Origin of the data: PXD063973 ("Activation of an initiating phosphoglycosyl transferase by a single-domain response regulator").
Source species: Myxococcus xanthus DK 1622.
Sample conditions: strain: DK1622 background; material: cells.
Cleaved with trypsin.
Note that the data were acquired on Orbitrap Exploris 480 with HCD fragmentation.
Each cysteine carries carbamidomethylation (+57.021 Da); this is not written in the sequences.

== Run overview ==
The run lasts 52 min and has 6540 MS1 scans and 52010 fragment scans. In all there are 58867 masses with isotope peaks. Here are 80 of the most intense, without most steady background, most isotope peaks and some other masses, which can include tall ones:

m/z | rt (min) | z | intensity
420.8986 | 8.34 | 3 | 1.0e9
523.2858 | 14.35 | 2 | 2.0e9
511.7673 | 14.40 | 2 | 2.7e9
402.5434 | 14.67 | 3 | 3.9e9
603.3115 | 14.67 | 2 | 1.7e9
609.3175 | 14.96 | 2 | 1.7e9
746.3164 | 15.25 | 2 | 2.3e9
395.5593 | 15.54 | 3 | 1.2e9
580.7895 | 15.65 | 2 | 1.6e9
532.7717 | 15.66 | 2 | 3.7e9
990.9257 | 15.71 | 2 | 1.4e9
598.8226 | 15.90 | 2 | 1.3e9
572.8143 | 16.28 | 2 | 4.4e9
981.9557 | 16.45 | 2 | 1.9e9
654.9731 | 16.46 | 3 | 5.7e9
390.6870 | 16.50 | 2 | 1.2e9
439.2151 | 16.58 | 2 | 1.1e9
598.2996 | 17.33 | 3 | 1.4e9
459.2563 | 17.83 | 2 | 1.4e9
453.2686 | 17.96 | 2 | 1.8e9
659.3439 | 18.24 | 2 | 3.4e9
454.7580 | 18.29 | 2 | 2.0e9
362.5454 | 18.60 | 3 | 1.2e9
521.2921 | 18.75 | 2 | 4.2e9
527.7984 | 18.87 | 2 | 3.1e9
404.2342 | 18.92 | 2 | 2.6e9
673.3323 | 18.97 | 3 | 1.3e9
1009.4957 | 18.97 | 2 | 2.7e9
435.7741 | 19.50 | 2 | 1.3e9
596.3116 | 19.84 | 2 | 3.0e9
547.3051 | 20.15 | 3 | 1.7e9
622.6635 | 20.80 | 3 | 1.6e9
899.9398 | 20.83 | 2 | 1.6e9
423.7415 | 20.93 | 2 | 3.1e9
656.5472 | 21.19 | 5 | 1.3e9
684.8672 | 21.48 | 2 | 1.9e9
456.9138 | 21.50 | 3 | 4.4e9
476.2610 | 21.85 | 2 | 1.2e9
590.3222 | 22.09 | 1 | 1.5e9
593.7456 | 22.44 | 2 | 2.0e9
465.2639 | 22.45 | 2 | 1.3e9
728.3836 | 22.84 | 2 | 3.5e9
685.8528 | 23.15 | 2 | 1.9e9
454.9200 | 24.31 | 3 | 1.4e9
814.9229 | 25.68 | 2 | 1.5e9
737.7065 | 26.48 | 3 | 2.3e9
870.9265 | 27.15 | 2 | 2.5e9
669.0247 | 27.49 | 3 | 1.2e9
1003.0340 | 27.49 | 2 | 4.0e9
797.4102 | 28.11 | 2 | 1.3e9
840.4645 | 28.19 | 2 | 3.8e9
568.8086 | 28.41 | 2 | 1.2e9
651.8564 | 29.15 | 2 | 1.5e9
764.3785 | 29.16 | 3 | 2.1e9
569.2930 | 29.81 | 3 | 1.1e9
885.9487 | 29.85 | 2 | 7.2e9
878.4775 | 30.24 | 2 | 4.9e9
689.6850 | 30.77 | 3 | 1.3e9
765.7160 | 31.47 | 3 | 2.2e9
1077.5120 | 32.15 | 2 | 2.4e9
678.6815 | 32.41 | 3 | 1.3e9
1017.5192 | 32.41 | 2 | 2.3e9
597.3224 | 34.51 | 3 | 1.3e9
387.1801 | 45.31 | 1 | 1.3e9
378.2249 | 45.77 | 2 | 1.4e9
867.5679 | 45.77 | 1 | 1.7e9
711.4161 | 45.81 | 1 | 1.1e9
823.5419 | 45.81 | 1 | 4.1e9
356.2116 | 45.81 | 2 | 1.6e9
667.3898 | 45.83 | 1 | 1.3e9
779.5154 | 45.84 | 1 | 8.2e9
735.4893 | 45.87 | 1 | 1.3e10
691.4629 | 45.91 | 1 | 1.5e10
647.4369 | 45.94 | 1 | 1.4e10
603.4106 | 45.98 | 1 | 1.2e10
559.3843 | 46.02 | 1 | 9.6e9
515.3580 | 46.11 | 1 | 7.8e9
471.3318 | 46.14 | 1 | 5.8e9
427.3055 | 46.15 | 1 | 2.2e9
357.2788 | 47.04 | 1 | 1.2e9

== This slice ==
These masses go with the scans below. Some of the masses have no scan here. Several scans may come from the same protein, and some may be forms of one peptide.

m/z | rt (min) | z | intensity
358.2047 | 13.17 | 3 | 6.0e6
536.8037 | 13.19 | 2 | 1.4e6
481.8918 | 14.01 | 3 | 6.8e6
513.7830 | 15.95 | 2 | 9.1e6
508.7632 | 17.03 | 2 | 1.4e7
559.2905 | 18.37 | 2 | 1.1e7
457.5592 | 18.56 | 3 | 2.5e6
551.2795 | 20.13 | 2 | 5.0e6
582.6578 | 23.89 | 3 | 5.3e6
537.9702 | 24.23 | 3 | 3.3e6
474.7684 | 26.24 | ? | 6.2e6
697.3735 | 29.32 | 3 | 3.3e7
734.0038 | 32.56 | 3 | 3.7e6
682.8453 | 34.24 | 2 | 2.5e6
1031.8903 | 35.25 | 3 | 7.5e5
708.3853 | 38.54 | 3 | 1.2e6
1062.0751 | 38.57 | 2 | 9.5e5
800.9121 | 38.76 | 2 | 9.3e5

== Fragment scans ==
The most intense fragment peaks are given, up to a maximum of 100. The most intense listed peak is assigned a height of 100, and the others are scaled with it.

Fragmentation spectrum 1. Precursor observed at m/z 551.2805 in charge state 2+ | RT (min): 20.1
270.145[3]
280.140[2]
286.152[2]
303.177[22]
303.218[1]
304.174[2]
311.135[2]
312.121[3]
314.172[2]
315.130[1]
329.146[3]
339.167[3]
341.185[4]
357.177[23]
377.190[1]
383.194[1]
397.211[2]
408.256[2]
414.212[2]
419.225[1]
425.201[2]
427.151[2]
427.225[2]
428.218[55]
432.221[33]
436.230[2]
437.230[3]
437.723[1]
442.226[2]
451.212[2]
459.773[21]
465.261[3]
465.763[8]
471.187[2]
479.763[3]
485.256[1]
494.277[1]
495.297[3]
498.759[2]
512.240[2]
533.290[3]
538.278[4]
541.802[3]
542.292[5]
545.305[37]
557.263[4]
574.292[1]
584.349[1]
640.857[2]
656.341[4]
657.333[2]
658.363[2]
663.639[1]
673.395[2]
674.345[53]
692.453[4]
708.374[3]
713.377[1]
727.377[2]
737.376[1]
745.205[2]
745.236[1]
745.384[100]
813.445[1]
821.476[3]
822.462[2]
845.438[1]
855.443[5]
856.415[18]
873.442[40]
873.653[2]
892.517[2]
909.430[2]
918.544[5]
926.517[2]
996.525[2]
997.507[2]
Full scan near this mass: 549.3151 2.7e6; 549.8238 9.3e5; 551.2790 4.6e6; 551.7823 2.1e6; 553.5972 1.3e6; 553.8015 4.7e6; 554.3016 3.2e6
Best candidate: DLQAEIEAGR [99%]
Assignments: y(3)-NH3 = 286.152, y(3) = 303.177, internal-QAE-H2O = 311.135, internal-AEI = 314.172, internal-QAE = 329.146, b(3)-H2O = 339.167, b(3) = 357.177, y(4)-H2O = 414.212, b(4) = 428.218, y(4) = 432.221, y(9)-NH3(2+) = 485.256, y(5) = 545.305, y(6)-H2O = 656.341, y(6) = 674.345, y(7)-H2O = 727.377, y(7) = 745.384, y(8)-NH3 = 856.415, y(8) = 873.442, b(9)-H2O = 909.430

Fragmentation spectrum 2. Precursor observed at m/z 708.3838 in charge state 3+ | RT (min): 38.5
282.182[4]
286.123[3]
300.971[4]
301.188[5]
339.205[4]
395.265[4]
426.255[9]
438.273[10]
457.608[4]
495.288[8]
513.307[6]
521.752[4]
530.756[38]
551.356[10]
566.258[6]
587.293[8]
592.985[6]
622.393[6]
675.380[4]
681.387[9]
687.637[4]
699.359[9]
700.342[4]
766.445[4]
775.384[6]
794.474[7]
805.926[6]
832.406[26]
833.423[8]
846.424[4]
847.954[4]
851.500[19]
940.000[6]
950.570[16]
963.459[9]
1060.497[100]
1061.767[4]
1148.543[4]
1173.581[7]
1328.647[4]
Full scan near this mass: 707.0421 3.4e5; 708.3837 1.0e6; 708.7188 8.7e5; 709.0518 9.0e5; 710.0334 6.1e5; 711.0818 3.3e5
Best candidate: TAGVALPAIGVLPMGTGNAWAR [90%]
Assignments: internal-ALP = 282.182, internal-PMG = 286.123, internal-PAIG = 339.205, internal-LPAI = 395.265, internal-PAIGV = 438.273, b(6)-H2O = 495.288, b(6) = 513.307, y(10)-H2O(2+) = 521.752, y(10)(2+) = 530.756, internal-PAIGVL = 551.356, y(11)(2+) = 587.293, b(8) = 681.387, y(7) = 775.384, b(9) = 794.474, y(16)(2+) = 805.926, y(8) = 832.406, b(10) = 851.500, b(11) = 950.570, y(9) = 963.459, y(10) = 1060.497, y(11) = 1173.581

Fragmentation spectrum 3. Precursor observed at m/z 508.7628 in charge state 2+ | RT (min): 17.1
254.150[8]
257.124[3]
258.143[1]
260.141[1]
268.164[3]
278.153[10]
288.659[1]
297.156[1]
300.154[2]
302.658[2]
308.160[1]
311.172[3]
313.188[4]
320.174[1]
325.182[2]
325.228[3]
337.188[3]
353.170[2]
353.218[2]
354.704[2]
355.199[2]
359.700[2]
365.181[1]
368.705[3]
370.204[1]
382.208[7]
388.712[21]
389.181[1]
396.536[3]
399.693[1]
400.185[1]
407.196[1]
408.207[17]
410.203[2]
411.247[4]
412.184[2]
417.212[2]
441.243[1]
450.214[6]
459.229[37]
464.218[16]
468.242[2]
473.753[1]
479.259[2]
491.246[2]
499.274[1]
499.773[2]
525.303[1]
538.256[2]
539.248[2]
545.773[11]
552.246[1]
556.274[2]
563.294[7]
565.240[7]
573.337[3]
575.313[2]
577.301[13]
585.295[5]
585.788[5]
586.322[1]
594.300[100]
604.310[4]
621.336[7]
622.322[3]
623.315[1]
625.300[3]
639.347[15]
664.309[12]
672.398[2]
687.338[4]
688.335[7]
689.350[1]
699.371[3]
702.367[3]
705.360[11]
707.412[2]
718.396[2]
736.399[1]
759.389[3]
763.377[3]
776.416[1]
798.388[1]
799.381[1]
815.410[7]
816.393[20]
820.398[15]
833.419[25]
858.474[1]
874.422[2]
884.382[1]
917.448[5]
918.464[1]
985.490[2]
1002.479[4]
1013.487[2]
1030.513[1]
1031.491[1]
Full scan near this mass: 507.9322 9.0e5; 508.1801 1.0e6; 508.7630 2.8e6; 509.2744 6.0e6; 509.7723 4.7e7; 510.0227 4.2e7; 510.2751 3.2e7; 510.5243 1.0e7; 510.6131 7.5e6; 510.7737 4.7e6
Best candidate: VPGVVDGMSR [99%]
Assignments: b(3) = 254.150, b(4) = 353.218, y(4) = 450.214, y(9)(2+) = 459.229, y(5) = 565.240, y(6) = 664.309, y(7) = 763.377, y(8) = 820.398, y(9) = 917.448
Another precursor seems to contribute: AIQQLGEMK/2 at m/z 509.27, with y(2) = 278.153, b(3) = 313.188, y(3) = 407.196, b(4) = 441.243, y(4) = 464.218, y(5) = 577.301, y(6) = 705.360, y(7) = 833.419

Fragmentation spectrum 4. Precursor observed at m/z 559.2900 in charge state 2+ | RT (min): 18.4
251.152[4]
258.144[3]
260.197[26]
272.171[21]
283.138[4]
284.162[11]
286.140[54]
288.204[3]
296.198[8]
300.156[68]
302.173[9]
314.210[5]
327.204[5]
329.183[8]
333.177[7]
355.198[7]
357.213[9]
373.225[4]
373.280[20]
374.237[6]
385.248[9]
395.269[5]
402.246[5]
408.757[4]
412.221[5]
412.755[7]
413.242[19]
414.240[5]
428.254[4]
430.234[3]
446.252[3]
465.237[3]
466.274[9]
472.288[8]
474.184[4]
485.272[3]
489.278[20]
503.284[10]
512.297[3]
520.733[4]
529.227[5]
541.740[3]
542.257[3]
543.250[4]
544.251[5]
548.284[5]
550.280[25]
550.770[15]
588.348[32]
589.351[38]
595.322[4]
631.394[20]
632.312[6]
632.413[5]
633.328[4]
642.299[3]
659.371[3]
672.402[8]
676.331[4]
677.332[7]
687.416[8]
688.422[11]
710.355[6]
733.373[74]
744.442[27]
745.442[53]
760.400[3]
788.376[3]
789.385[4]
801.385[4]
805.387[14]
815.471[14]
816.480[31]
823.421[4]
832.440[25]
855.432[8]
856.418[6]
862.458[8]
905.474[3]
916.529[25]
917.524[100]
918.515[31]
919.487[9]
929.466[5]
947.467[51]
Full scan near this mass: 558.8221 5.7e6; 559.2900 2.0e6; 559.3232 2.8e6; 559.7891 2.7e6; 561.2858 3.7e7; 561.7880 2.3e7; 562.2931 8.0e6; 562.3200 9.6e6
Best candidate: GLDVTEENLK [99%]
Assignments: a(3) = 258.144, y(2) = 260.197, b(3) = 286.140, y(3)-NH3 = 357.213, y(3) = 374.237, y(8)-H2O(2+) = 465.237, internal-TEEN = 474.184, y(4)-H2O = 485.272, y(4) = 503.284, y(6) = 733.373, y(7) = 832.440, y(8)-H2O = 929.466, y(8) = 947.467
Another precursor seems to contribute: TVTAGVVSAVGR/2 at m/z 558.82, with b(3) = 302.173, y(4) = 402.246, y(5) = 489.278, y(6) = 588.348, y(7) = 687.416, y(9) = 815.471

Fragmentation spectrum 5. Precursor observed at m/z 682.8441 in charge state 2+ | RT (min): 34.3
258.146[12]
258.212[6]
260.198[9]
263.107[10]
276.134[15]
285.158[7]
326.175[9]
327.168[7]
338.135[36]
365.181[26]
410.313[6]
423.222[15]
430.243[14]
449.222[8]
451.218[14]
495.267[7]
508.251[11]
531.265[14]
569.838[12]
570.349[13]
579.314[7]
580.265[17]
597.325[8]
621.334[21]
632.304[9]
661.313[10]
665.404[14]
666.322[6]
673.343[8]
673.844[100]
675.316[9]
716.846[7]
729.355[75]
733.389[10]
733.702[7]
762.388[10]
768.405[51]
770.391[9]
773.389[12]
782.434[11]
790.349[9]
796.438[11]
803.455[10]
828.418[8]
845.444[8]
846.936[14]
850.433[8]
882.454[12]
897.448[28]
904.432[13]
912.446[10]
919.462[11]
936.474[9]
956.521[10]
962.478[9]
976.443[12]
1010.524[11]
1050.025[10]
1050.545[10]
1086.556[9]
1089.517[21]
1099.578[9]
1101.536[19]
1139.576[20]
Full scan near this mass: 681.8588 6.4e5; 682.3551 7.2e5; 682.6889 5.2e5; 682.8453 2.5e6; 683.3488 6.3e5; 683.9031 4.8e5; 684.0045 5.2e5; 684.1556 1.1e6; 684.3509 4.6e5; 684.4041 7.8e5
Best candidate: QPELEFIFDAR [99%]
Assignments: a(3) = 327.168, b(3)-NH3 = 338.135, y(7)(2+) = 449.222, b(4)-NH3 = 451.218, y(4) = 508.251, b(5)-NH3 = 580.265, y(5) = 621.334, prec-H2O(2+) = 673.844, y(6) = 768.405, y(7) = 897.448, y(8) = 1010.524, b(9)-H2O = 1101.536, y(9) = 1139.576

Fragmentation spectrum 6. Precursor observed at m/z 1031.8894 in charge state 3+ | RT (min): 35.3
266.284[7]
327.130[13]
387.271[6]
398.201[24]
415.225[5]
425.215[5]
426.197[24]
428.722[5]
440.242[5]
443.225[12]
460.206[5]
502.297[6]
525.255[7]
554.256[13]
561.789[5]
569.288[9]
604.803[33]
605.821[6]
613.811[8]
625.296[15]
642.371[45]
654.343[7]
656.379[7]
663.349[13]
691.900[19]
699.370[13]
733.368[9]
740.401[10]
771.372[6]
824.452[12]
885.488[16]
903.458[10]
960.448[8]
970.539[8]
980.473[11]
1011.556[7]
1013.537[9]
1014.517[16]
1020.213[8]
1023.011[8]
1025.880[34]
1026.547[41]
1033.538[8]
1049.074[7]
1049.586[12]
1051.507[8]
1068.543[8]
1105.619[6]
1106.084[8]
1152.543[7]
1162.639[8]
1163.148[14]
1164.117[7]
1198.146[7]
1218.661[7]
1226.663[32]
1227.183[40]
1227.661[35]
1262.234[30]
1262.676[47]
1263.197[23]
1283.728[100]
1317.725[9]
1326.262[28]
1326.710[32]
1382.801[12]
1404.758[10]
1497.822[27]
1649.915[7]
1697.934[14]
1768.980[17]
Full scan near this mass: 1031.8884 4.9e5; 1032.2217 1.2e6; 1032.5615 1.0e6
Best candidate: QGTGVQAGANLASAVASIDVPTGEVGLKDIVR [90%]
Assignments: b(4)-NH3 = 327.130, y(3) = 387.271, b(5)-H2O = 425.215, b(5)-NH3 = 426.197, b(5) = 443.225, y(4) = 502.297, b(6)-NH3 = 554.256, b(7)-NH3 = 625.296, y(12)(2+) = 642.371, y(13)(2+) = 691.900, y(14)-H2O(2+) = 740.401, b(11)-NH3 = 980.473, prec-H2O(3+) = 1025.880, y(21)(2+) = 1049.074, b(12)-NH3 = 1051.507, b(12) = 1068.543, y(22)(2+) = 1105.619, y(23)(2+) = 1162.639, y(23)(2+) iso1 = 1163.148, y(24)(2+) = 1198.146, y(25)(2+) = 1226.663, y(12) = 1283.728, y(27)-NH3(2+) = 1317.725, y(13) = 1382.801, y(14) = 1497.822, y(16) = 1697.934, y(17) = 1768.980

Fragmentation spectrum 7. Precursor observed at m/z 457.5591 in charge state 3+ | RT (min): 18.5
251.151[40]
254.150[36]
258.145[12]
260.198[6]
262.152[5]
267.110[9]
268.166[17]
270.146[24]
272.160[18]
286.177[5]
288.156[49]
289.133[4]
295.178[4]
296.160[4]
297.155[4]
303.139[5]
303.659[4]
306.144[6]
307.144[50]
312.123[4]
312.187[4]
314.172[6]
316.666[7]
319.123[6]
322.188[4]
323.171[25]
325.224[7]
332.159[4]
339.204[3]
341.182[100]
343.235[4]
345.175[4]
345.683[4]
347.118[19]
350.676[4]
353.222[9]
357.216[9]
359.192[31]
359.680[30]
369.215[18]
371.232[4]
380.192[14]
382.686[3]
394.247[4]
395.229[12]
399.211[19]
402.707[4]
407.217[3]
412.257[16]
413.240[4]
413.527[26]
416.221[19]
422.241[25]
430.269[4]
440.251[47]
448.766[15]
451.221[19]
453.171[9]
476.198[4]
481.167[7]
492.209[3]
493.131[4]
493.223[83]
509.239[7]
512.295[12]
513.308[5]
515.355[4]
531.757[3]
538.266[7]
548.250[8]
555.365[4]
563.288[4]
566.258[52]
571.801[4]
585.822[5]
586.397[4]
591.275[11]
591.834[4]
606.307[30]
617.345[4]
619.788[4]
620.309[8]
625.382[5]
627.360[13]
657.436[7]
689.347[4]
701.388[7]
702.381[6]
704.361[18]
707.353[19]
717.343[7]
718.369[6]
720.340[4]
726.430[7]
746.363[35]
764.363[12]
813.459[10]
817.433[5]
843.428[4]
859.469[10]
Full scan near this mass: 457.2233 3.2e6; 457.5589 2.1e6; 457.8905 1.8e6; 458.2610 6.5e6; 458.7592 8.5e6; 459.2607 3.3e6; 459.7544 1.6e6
Best candidate: LHEEGPTIWCK as its M+1 isotope [99%]
Assignments: b(2) = 251.151, y(2)-H2O = 289.133, y(4)(2+) = 303.659, y(2) = 307.144, b(6)(2+) = 332.159, y(5)-H2O(2+) = 345.175, internal-GPTI = 369.215, b(3) = 380.192, b(7)(2+) = 382.686, y(6)(2+) = 402.707, prec-H2O(3+) = 451.221, internal-HEEG = 453.171, y(3)-NH3 = 476.198, y(3) = 493.223, b(4) = 509.239, a(5) = 538.266, b(5)-H2O = 548.250, b(5) = 566.258, y(4) = 606.307, y(10)-H2O(2+) = 619.788, y(5)-H2O = 689.347, y(5) = 707.353, b(7) = 764.363, y(7)-H2O = 843.428

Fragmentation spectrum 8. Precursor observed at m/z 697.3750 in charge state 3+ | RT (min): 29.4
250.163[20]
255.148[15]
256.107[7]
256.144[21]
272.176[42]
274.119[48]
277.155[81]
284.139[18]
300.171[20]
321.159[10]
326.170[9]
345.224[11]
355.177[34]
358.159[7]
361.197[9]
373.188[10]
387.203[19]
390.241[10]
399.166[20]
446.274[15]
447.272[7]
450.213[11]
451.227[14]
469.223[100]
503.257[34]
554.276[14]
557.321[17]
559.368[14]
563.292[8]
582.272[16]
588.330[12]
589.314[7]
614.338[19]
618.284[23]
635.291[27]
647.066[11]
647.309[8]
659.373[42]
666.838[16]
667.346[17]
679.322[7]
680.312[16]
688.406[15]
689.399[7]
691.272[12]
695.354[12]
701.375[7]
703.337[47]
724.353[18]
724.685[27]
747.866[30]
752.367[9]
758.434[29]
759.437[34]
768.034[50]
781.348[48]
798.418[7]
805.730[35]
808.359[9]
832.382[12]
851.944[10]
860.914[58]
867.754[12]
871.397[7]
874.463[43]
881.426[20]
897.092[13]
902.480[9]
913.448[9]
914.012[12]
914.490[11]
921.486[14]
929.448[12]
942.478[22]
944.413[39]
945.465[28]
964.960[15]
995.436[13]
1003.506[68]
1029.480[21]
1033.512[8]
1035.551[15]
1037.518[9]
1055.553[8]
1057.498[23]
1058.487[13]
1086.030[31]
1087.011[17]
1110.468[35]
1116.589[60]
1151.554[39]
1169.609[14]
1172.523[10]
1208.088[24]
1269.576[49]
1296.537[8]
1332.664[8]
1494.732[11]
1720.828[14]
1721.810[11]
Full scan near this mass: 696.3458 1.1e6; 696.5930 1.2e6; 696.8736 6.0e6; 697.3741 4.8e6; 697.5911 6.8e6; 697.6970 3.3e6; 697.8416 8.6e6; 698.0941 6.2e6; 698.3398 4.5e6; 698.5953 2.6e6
Best candidate: RGFPVGPSSGLNYVAAVEAAK [90%]
Assignments: b(3) = 361.197, b(5) = 557.321, y(6) = 588.330, b(6) = 614.338, y(7) = 659.373, b(13)(2+) = 666.838, b(13)(2+) iso1 = 667.346, y(8) = 758.434, b(8) = 798.418, y(9) = 921.486, b(10) = 942.478, y(10) = 1035.551, b(11) = 1055.553, b(12) = 1169.609, b(13) = 1332.664
Another precursor seems to contribute: VSWLMLEAHPEPKPDLYYDAQER/4 at m/z 697.59, with b(3) = 373.188, y(4) = 503.257, y(5) = 618.284, y(6) = 781.348, y(7) = 944.413, y(8) = 1057.498, y(9) = 1172.523, y(10) = 1269.576

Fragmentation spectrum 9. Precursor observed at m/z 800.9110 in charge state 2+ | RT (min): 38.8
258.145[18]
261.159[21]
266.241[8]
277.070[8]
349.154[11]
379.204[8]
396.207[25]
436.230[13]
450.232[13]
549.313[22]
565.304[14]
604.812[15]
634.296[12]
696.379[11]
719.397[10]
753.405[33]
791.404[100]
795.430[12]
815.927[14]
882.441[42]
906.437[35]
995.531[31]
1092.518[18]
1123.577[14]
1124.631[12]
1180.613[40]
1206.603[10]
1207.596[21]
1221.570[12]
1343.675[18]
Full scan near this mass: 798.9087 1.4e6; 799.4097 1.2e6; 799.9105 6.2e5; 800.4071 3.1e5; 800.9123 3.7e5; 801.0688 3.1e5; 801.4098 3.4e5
Best candidate: SGLYGQLEGFLGFGR [99%]
Assignments: b(3) = 258.145, internal-FL = 261.159, y(3) = 379.204, y(4) = 436.230, y(5) = 549.313, y(6) = 696.379, y(7) = 753.405, y(8) = 882.441, y(9) = 995.531, y(10) = 1123.577, y(11) = 1180.613, y(12) = 1343.675
Another precursor seems to contribute: ELGPAVEVLAAGAEWDPEAYGVR/3 at m/z 800.40, with y(7) = 791.404, b(8) = 795.430, y(8) = 906.437, y(9) = 1092.518

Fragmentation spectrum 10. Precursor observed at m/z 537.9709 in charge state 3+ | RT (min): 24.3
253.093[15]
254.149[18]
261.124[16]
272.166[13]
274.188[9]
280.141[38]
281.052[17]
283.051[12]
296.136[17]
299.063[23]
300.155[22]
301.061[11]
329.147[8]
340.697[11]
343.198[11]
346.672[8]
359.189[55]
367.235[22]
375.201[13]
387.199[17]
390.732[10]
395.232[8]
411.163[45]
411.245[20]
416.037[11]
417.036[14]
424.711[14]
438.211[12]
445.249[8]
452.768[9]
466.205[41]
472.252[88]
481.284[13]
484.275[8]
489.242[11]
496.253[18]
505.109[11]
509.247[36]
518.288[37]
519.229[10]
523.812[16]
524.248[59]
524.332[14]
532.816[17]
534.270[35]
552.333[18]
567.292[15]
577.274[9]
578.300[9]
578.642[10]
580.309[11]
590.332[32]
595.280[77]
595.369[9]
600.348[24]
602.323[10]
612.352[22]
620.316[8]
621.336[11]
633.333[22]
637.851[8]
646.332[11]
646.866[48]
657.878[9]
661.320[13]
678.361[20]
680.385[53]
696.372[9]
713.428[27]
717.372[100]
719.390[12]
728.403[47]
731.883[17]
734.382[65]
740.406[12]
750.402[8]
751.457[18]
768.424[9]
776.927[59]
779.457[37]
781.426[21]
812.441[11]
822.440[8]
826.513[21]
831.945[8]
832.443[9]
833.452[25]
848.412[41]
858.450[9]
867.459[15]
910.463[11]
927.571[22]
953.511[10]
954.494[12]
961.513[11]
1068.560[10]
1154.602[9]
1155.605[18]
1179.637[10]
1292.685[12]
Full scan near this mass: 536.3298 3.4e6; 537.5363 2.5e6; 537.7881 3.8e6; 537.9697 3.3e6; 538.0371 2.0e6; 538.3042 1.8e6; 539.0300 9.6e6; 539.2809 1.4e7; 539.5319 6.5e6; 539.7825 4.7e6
Best candidate: RLGPGAQVVTVFPDR [99%]
Assignments: b(7)(2+) = 340.697, y(6)-NH3(2+) = 359.189, y(3) = 387.199, b(5) = 481.284, a(6) = 524.332, y(4) = 534.270, b(6) = 552.333, y(5) = 633.333, b(7) = 680.385, b(14)(2+) = 719.390, y(14)(2+) = 728.403, y(6) = 734.382, a(8) = 751.457, b(8) = 779.457, y(7) = 833.452
Another precursor seems to contribute: SHADLAPYIDHTLLKPEAR/4 at m/z 537.53, with b(3) = 296.136, y(3) = 375.201, b(4) = 411.163, y(4) = 472.252, b(5) = 524.248, y(5) = 600.348, y(6) = 713.428, y(7) = 826.513

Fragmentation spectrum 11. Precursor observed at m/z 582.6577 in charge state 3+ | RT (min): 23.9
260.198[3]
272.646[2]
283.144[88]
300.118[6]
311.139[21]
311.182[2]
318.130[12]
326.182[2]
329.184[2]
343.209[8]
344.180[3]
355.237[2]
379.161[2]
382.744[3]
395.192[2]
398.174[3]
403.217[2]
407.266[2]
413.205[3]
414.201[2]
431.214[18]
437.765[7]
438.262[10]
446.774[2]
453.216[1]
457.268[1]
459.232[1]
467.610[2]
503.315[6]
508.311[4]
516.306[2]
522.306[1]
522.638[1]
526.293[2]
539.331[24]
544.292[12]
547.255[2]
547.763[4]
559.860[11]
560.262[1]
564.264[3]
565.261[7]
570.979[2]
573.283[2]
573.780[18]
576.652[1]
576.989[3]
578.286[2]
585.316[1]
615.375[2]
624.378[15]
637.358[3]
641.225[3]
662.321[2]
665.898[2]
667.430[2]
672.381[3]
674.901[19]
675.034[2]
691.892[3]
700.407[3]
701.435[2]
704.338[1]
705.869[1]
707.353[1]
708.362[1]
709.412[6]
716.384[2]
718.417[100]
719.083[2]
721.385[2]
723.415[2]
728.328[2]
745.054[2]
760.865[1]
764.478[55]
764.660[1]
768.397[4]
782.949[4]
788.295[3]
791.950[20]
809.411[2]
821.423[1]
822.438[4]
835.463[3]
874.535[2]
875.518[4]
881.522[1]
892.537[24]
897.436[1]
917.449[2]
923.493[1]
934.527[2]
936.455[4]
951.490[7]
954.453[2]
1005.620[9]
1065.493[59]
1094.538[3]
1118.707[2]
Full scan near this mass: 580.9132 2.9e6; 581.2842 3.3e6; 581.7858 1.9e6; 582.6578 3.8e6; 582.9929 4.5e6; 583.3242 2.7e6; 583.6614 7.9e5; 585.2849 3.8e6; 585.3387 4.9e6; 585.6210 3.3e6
Best candidate: YFSTELIQPKPVPAR [99%]
Assignments: a(2) = 283.144, internal-STE-H2O = 300.118, b(2) = 311.139, internal-STE = 318.130, y(3)-NH3 = 326.182, y(3) = 343.209, internal-TEL = 344.180, internal-LIQ = 355.237, y(7)(2+) = 382.744, b(3) = 398.174, internal-STEL = 431.214, y(8)-NH3(2+) = 438.262, y(8)(2+) = 446.774, internal-TELI = 457.268, y(9)(2+) = 503.315, y(5)-NH3 = 522.306, y(5) = 539.331, y(10)(2+) = 559.860, prec-H2O(3+) = 576.652, prec-NH3(3+) = 576.989, y(11)-H2O(2+) = 615.375, y(11)(2+) = 624.378, y(12)-H2O(2+) = 665.898, y(6) = 667.430, y(12)(2+) = 674.901, y(13)-H2O(2+) = 709.412, y(13)(2+) = 718.417, y(7) = 764.478, y(14)-H2O(2+) = 782.949, y(14)(2+) = 791.950, y(8)-NH3 = 875.518, y(8) = 892.537, y(9) = 1005.620, y(10) = 1118.707

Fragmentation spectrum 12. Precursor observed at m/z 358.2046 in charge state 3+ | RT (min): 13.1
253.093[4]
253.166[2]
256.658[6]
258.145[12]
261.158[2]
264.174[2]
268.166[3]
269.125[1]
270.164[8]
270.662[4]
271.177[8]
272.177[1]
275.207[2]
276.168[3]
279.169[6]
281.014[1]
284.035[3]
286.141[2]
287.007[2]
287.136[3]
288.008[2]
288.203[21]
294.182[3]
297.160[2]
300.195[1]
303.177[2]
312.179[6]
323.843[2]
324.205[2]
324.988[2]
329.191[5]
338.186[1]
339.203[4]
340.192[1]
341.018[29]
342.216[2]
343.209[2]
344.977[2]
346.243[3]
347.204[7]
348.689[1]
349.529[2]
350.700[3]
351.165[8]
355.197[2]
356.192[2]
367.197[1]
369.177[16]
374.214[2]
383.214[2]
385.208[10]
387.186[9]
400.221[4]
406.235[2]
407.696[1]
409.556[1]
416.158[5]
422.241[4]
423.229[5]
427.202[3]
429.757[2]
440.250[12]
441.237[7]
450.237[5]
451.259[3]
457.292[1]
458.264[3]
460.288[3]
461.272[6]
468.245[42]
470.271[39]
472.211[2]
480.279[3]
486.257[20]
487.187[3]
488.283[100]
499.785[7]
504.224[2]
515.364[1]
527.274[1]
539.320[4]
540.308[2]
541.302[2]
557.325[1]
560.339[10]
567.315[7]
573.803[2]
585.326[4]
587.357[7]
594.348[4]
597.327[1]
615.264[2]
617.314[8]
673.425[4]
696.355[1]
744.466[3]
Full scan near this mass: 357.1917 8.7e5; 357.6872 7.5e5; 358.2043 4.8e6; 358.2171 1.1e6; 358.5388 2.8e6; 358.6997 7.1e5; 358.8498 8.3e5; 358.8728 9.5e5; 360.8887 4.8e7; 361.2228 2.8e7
Best candidate: EKEVVEAIR [98%]
Assignments: b(2) = 258.145, y(2)-NH3 = 271.177, y(2) = 288.203, y(5)(2+) = 294.182, y(3)-NH3 = 342.216, b(3)-H2O = 369.177, b(3) = 387.186, b(8)-NH3(2+) = 441.237, a(4) = 458.264, b(4)-H2O = 468.245, y(4)-H2O = 470.271, b(4) = 486.257, y(4) = 488.283, b(5)-H2O = 567.315, b(5) = 585.326, y(5) = 587.357, b(6)-H2O = 696.355

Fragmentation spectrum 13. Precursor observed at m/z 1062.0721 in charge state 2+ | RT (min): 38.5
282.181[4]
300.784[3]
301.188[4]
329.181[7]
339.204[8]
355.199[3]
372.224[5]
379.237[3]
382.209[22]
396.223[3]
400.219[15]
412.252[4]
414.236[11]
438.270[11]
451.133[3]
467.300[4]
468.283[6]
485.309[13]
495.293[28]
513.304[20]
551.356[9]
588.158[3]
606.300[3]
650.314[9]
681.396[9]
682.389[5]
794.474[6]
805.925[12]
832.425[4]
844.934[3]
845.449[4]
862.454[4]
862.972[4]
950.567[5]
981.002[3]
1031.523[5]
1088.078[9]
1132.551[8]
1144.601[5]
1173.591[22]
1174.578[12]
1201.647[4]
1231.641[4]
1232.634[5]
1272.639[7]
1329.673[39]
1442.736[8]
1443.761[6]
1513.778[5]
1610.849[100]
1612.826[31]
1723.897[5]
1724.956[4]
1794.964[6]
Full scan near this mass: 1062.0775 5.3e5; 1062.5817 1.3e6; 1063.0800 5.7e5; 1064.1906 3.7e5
Same neutral mass as scan 2, at another charge and at about the same time. The peaks in common include scan 2's b(6), b(8), b(9), b(11), y(11) and y(16)(2+).
Best candidate: TAGVALPAIGVLPMGTGNAWAR [90%]
Assignments: internal-ALP = 282.181, a(4) = 301.188, b(4) = 329.181, internal-PAIG = 339.204, a(5) = 372.224, b(5)-H2O = 382.209, b(5) = 400.219, internal-PAIGV = 438.270, a(6) = 485.309, b(6)-H2O = 495.293, b(6) = 513.304, internal-PAIGVL = 551.356, b(8) = 681.396, b(9) = 794.474, y(16)(2+) = 805.925, y(17)(2+) = 862.454, b(11) = 950.567, y(11) = 1173.591, y(12) = 1272.639, y(13) = 1329.673, y(14) = 1442.736, y(15) = 1513.778, y(16) = 1610.849, y(17) = 1723.897, y(18) = 1794.964

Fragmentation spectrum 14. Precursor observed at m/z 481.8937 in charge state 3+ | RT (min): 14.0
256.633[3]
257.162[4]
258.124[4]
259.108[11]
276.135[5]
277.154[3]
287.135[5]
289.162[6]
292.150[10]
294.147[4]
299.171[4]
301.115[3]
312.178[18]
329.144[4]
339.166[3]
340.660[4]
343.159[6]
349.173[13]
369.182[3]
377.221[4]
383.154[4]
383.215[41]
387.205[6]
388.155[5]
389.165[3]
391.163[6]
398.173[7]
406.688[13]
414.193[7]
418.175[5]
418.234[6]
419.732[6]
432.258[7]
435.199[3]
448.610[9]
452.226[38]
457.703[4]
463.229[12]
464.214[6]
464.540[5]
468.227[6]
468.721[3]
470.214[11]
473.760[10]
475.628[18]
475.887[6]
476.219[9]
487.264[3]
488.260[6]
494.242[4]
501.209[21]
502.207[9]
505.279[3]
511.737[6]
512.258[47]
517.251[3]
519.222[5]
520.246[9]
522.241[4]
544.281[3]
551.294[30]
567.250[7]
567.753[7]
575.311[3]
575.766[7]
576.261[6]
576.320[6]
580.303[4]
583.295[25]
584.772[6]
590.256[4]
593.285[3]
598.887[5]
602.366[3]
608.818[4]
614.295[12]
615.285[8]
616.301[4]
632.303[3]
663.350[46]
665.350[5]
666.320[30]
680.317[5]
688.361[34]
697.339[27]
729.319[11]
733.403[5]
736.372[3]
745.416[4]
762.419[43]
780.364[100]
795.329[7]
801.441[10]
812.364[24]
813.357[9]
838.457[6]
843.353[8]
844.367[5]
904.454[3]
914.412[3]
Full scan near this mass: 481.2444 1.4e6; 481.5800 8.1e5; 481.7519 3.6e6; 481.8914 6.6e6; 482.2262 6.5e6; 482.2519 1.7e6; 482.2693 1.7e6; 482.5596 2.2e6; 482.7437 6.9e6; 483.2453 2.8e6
Best candidate: QFENLDNAEAHR [99%]
Assignments: y(4)(2+) = 256.633, b(2)-H2O = 258.124, b(2)-NH3 = 259.108, b(2) = 276.135, y(5)(2+) = 292.150, internal-DNA = 301.115, y(2) = 312.178, y(6)-NH3(2+) = 340.660, internal-NLD = 343.159, y(6)(2+) = 349.173, y(3) = 383.215, b(3)-NH3 = 388.155, internal-FEN = 391.163, y(7)-NH3(2+) = 398.173, y(7)(2+) = 406.688, y(8)(2+) = 463.229, prec-H2O(3+) = 475.887, prec-NH3(3+) = 476.219, b(4)-H2O = 501.209, y(9)-NH3(2+) = 511.737, y(4) = 512.258, b(4) = 519.222, y(9)(2+) = 520.246, y(10)-H2O(2+) = 575.766, y(10)-NH3(2+) = 576.261, y(5) = 583.295, y(10)(2+) = 584.772, b(5)-H2O = 614.295, b(5) = 632.303, y(6)-NH3 = 680.317, y(6) = 697.339, b(6)-H2O = 729.319, y(7) = 812.364
Another precursor seems to contribute: ALNDVYNR/2 at m/z 482.75, with y(2) = 289.162, b(3) = 299.171, y(3) = 452.226, y(4) = 551.294, y(5) = 666.320, y(6) = 780.364

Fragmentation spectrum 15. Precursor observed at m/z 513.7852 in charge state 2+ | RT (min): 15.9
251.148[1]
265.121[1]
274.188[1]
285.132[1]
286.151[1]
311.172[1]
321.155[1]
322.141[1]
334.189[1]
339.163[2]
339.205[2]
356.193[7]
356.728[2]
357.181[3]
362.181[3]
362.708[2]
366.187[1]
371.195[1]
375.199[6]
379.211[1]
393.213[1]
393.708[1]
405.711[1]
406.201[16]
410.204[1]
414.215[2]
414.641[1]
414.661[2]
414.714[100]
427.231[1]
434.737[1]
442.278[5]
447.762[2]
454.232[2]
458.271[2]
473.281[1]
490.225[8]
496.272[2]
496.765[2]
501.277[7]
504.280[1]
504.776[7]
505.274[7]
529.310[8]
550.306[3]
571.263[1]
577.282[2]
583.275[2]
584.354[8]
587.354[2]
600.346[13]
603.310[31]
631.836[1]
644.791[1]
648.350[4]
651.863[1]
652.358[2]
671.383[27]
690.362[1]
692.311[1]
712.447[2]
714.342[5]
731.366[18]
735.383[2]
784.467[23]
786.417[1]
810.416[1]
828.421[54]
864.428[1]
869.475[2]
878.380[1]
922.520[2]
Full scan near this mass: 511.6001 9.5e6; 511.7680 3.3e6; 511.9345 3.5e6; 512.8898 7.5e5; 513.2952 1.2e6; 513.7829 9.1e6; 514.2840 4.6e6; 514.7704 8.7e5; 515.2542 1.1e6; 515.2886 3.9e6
Best candidate: NQLAASGPLR [85%]
Assignments: b(3)-NH3 = 339.163, b(3) = 356.193, b(4)-NH3 = 410.204, b(4) = 427.231, y(4) = 442.278, y(9)-H2O(2+) = 447.762, prec-NH3(2+) = 505.274, y(5) = 529.310, y(6) = 600.346, y(7) = 671.383, y(8) = 784.467
Another precursor seems to contribute: VVPQIDEAR/2 at m/z 513.78, with y(3) = 375.199, y(4) = 490.225, y(5) = 603.310, y(6) = 731.366, y(7) = 828.421

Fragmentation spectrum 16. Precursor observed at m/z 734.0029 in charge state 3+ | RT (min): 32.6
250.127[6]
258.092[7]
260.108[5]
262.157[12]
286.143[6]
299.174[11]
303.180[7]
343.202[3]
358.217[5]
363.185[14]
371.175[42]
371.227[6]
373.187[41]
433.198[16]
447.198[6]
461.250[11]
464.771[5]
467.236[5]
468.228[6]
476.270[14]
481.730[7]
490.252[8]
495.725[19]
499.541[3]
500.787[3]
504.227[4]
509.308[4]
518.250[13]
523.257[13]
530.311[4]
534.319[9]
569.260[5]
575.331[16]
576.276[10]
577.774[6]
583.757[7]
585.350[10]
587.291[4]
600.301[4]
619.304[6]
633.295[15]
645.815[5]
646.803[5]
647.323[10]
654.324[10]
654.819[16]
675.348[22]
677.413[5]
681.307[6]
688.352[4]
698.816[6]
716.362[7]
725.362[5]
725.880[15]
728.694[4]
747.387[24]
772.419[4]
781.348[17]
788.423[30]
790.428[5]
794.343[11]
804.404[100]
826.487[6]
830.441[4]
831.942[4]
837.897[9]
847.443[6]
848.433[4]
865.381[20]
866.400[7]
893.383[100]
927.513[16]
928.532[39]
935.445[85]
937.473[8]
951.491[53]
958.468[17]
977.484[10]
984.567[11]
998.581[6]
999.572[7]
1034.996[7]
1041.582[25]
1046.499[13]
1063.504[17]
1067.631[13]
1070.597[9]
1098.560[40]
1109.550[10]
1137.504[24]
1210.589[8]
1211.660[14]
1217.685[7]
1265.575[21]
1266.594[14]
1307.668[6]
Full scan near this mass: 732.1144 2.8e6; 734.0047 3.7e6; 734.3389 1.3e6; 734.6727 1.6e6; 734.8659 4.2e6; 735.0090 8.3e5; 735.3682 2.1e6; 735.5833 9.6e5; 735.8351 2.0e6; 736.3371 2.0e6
Best candidate: MDFDREVPFQMGGDVIGMR [99%]
Assignments: y(3) = 363.185, internal-PFQ = 373.187, b(7)(2+) = 447.198, y(9)(2+) = 468.228, y(4) = 476.270, b(8)(2+) = 495.725, y(10)-H2O(2+) = 523.257, b(9)(2+) = 569.260, y(5) = 575.331, b(10)(2+) = 633.295, y(12)-NH3(2+) = 645.815, y(12)(2+) = 654.324, b(11)(2+) = 698.816, y(7) = 747.387, y(8) = 804.404, y(15)-NH3(2+) = 837.897, b(7) = 893.383, y(9) = 935.445, y(17)(2+) = 977.484, y(18)(2+) = 1034.996, y(10)-NH3 = 1046.499, y(10) = 1063.504, b(9) = 1137.504, y(11) = 1210.589, b(10) = 1265.575
Another precursor seems to contribute: CPLFYLVDSAGAR/2 at m/z 734.87, with b(2) = 258.092, y(3) = 303.180, b(3) = 371.175, y(5) = 461.250, b(4) = 518.250, y(6) = 576.276, y(7) = 675.348, b(5) = 681.307, y(9) = 951.491, y(10) = 1098.560, y(11) = 1211.660

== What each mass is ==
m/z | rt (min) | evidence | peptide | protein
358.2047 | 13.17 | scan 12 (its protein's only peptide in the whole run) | EKEVVEAIR | Glycosyl transferase, group 2 family protein (Q1D9U4) (rests on one peptide)
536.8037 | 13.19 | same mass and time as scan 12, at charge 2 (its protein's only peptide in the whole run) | EKEVVEAIR | Glycosyl transferase, group 2 family protein (Q1D9U4) (rests on one peptide)
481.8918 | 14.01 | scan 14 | QFENLDNAEAHR | Cysteine synthase (Q1DDM0)
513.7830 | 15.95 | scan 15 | NQLAASGPLR | DAGKc domain-containing protein (Q1CWB7)
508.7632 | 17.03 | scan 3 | VPGVVDGMSR | Cysteine synthase (Q1DDM0)
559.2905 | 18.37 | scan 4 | GLDVTEENLK | Peptidase, M16 (Pitrilysin) family (Q1DBU8)
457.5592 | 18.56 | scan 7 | LHEEGPTIWCK as its M+1 isotope | Cysteine synthase (Q1DDM0)
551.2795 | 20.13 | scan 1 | DLQAEIEAGR | Sigma-54 dependent DNA-binding response regulator (Q1D6H5)
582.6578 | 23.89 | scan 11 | YFSTELIQPKPVPAR | Cysteine synthase (Q1DDM0)
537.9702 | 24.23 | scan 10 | RLGPGAQVVTVFPDR | Cysteine synthase (Q1DDM0)
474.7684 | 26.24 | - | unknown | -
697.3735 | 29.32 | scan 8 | RGFPVGPSSGLNYVAAVEAAK | Cysteine synthase (Q1DDM0)
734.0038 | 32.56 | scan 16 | MDFDREVPFQMGGDVIGMR | DAGKc domain-containing protein (Q1CWB7)
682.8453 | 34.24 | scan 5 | QPELEFIFDAR | Lipoprotein (Q1CYN2)
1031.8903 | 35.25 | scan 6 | QGTGVQAGANLASAVASIDVPTGEVGLKDIVR | Sigma-54 dependent DNA-binding response regulator (Q1D6H5)
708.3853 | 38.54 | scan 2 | TAGVALPAIGVLPMGTGNAWAR | DAGKc domain-containing protein (Q1CWB7)
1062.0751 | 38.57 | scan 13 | TAGVALPAIGVLPMGTGNAWAR | DAGKc domain-containing protein (Q1CWB7)
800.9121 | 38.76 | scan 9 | SGLYGQLEGFLGFGR | Peptidase, M16 (Pitrilysin) family (Q1DBU8)

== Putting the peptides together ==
- Scans 1 and 6: 2 peptides of Sigma-54 dependent DNA-binding response regulator (MXAN_3555, Q1D6H5). These scans cover residues 280-289 and 384-415 of its 474 residues.
- Scans 2, 13, 15 and 16: 3 peptides of DAGKc domain-containing protein (MXAN_7193, Q1CWB7). These scans cover residues 82-103, 157-166 and 298-316 of its 342 residues.
- Scans 3, 7, 8, 10, 11 and 14: 6 peptides of Cysteine synthase (MXAN_0992, Q1DDM0). These scans cover residues 28-38, 148-159, 226-235, 265-300 and 304-318 of its 321 residues.
- Scans 4 and 9: 2 peptides of Peptidase, M16 (Pitrilysin) family (MXAN_1623, Q1DBU8). These scans cover residues 155-164 and 401-415 of its 478 residues.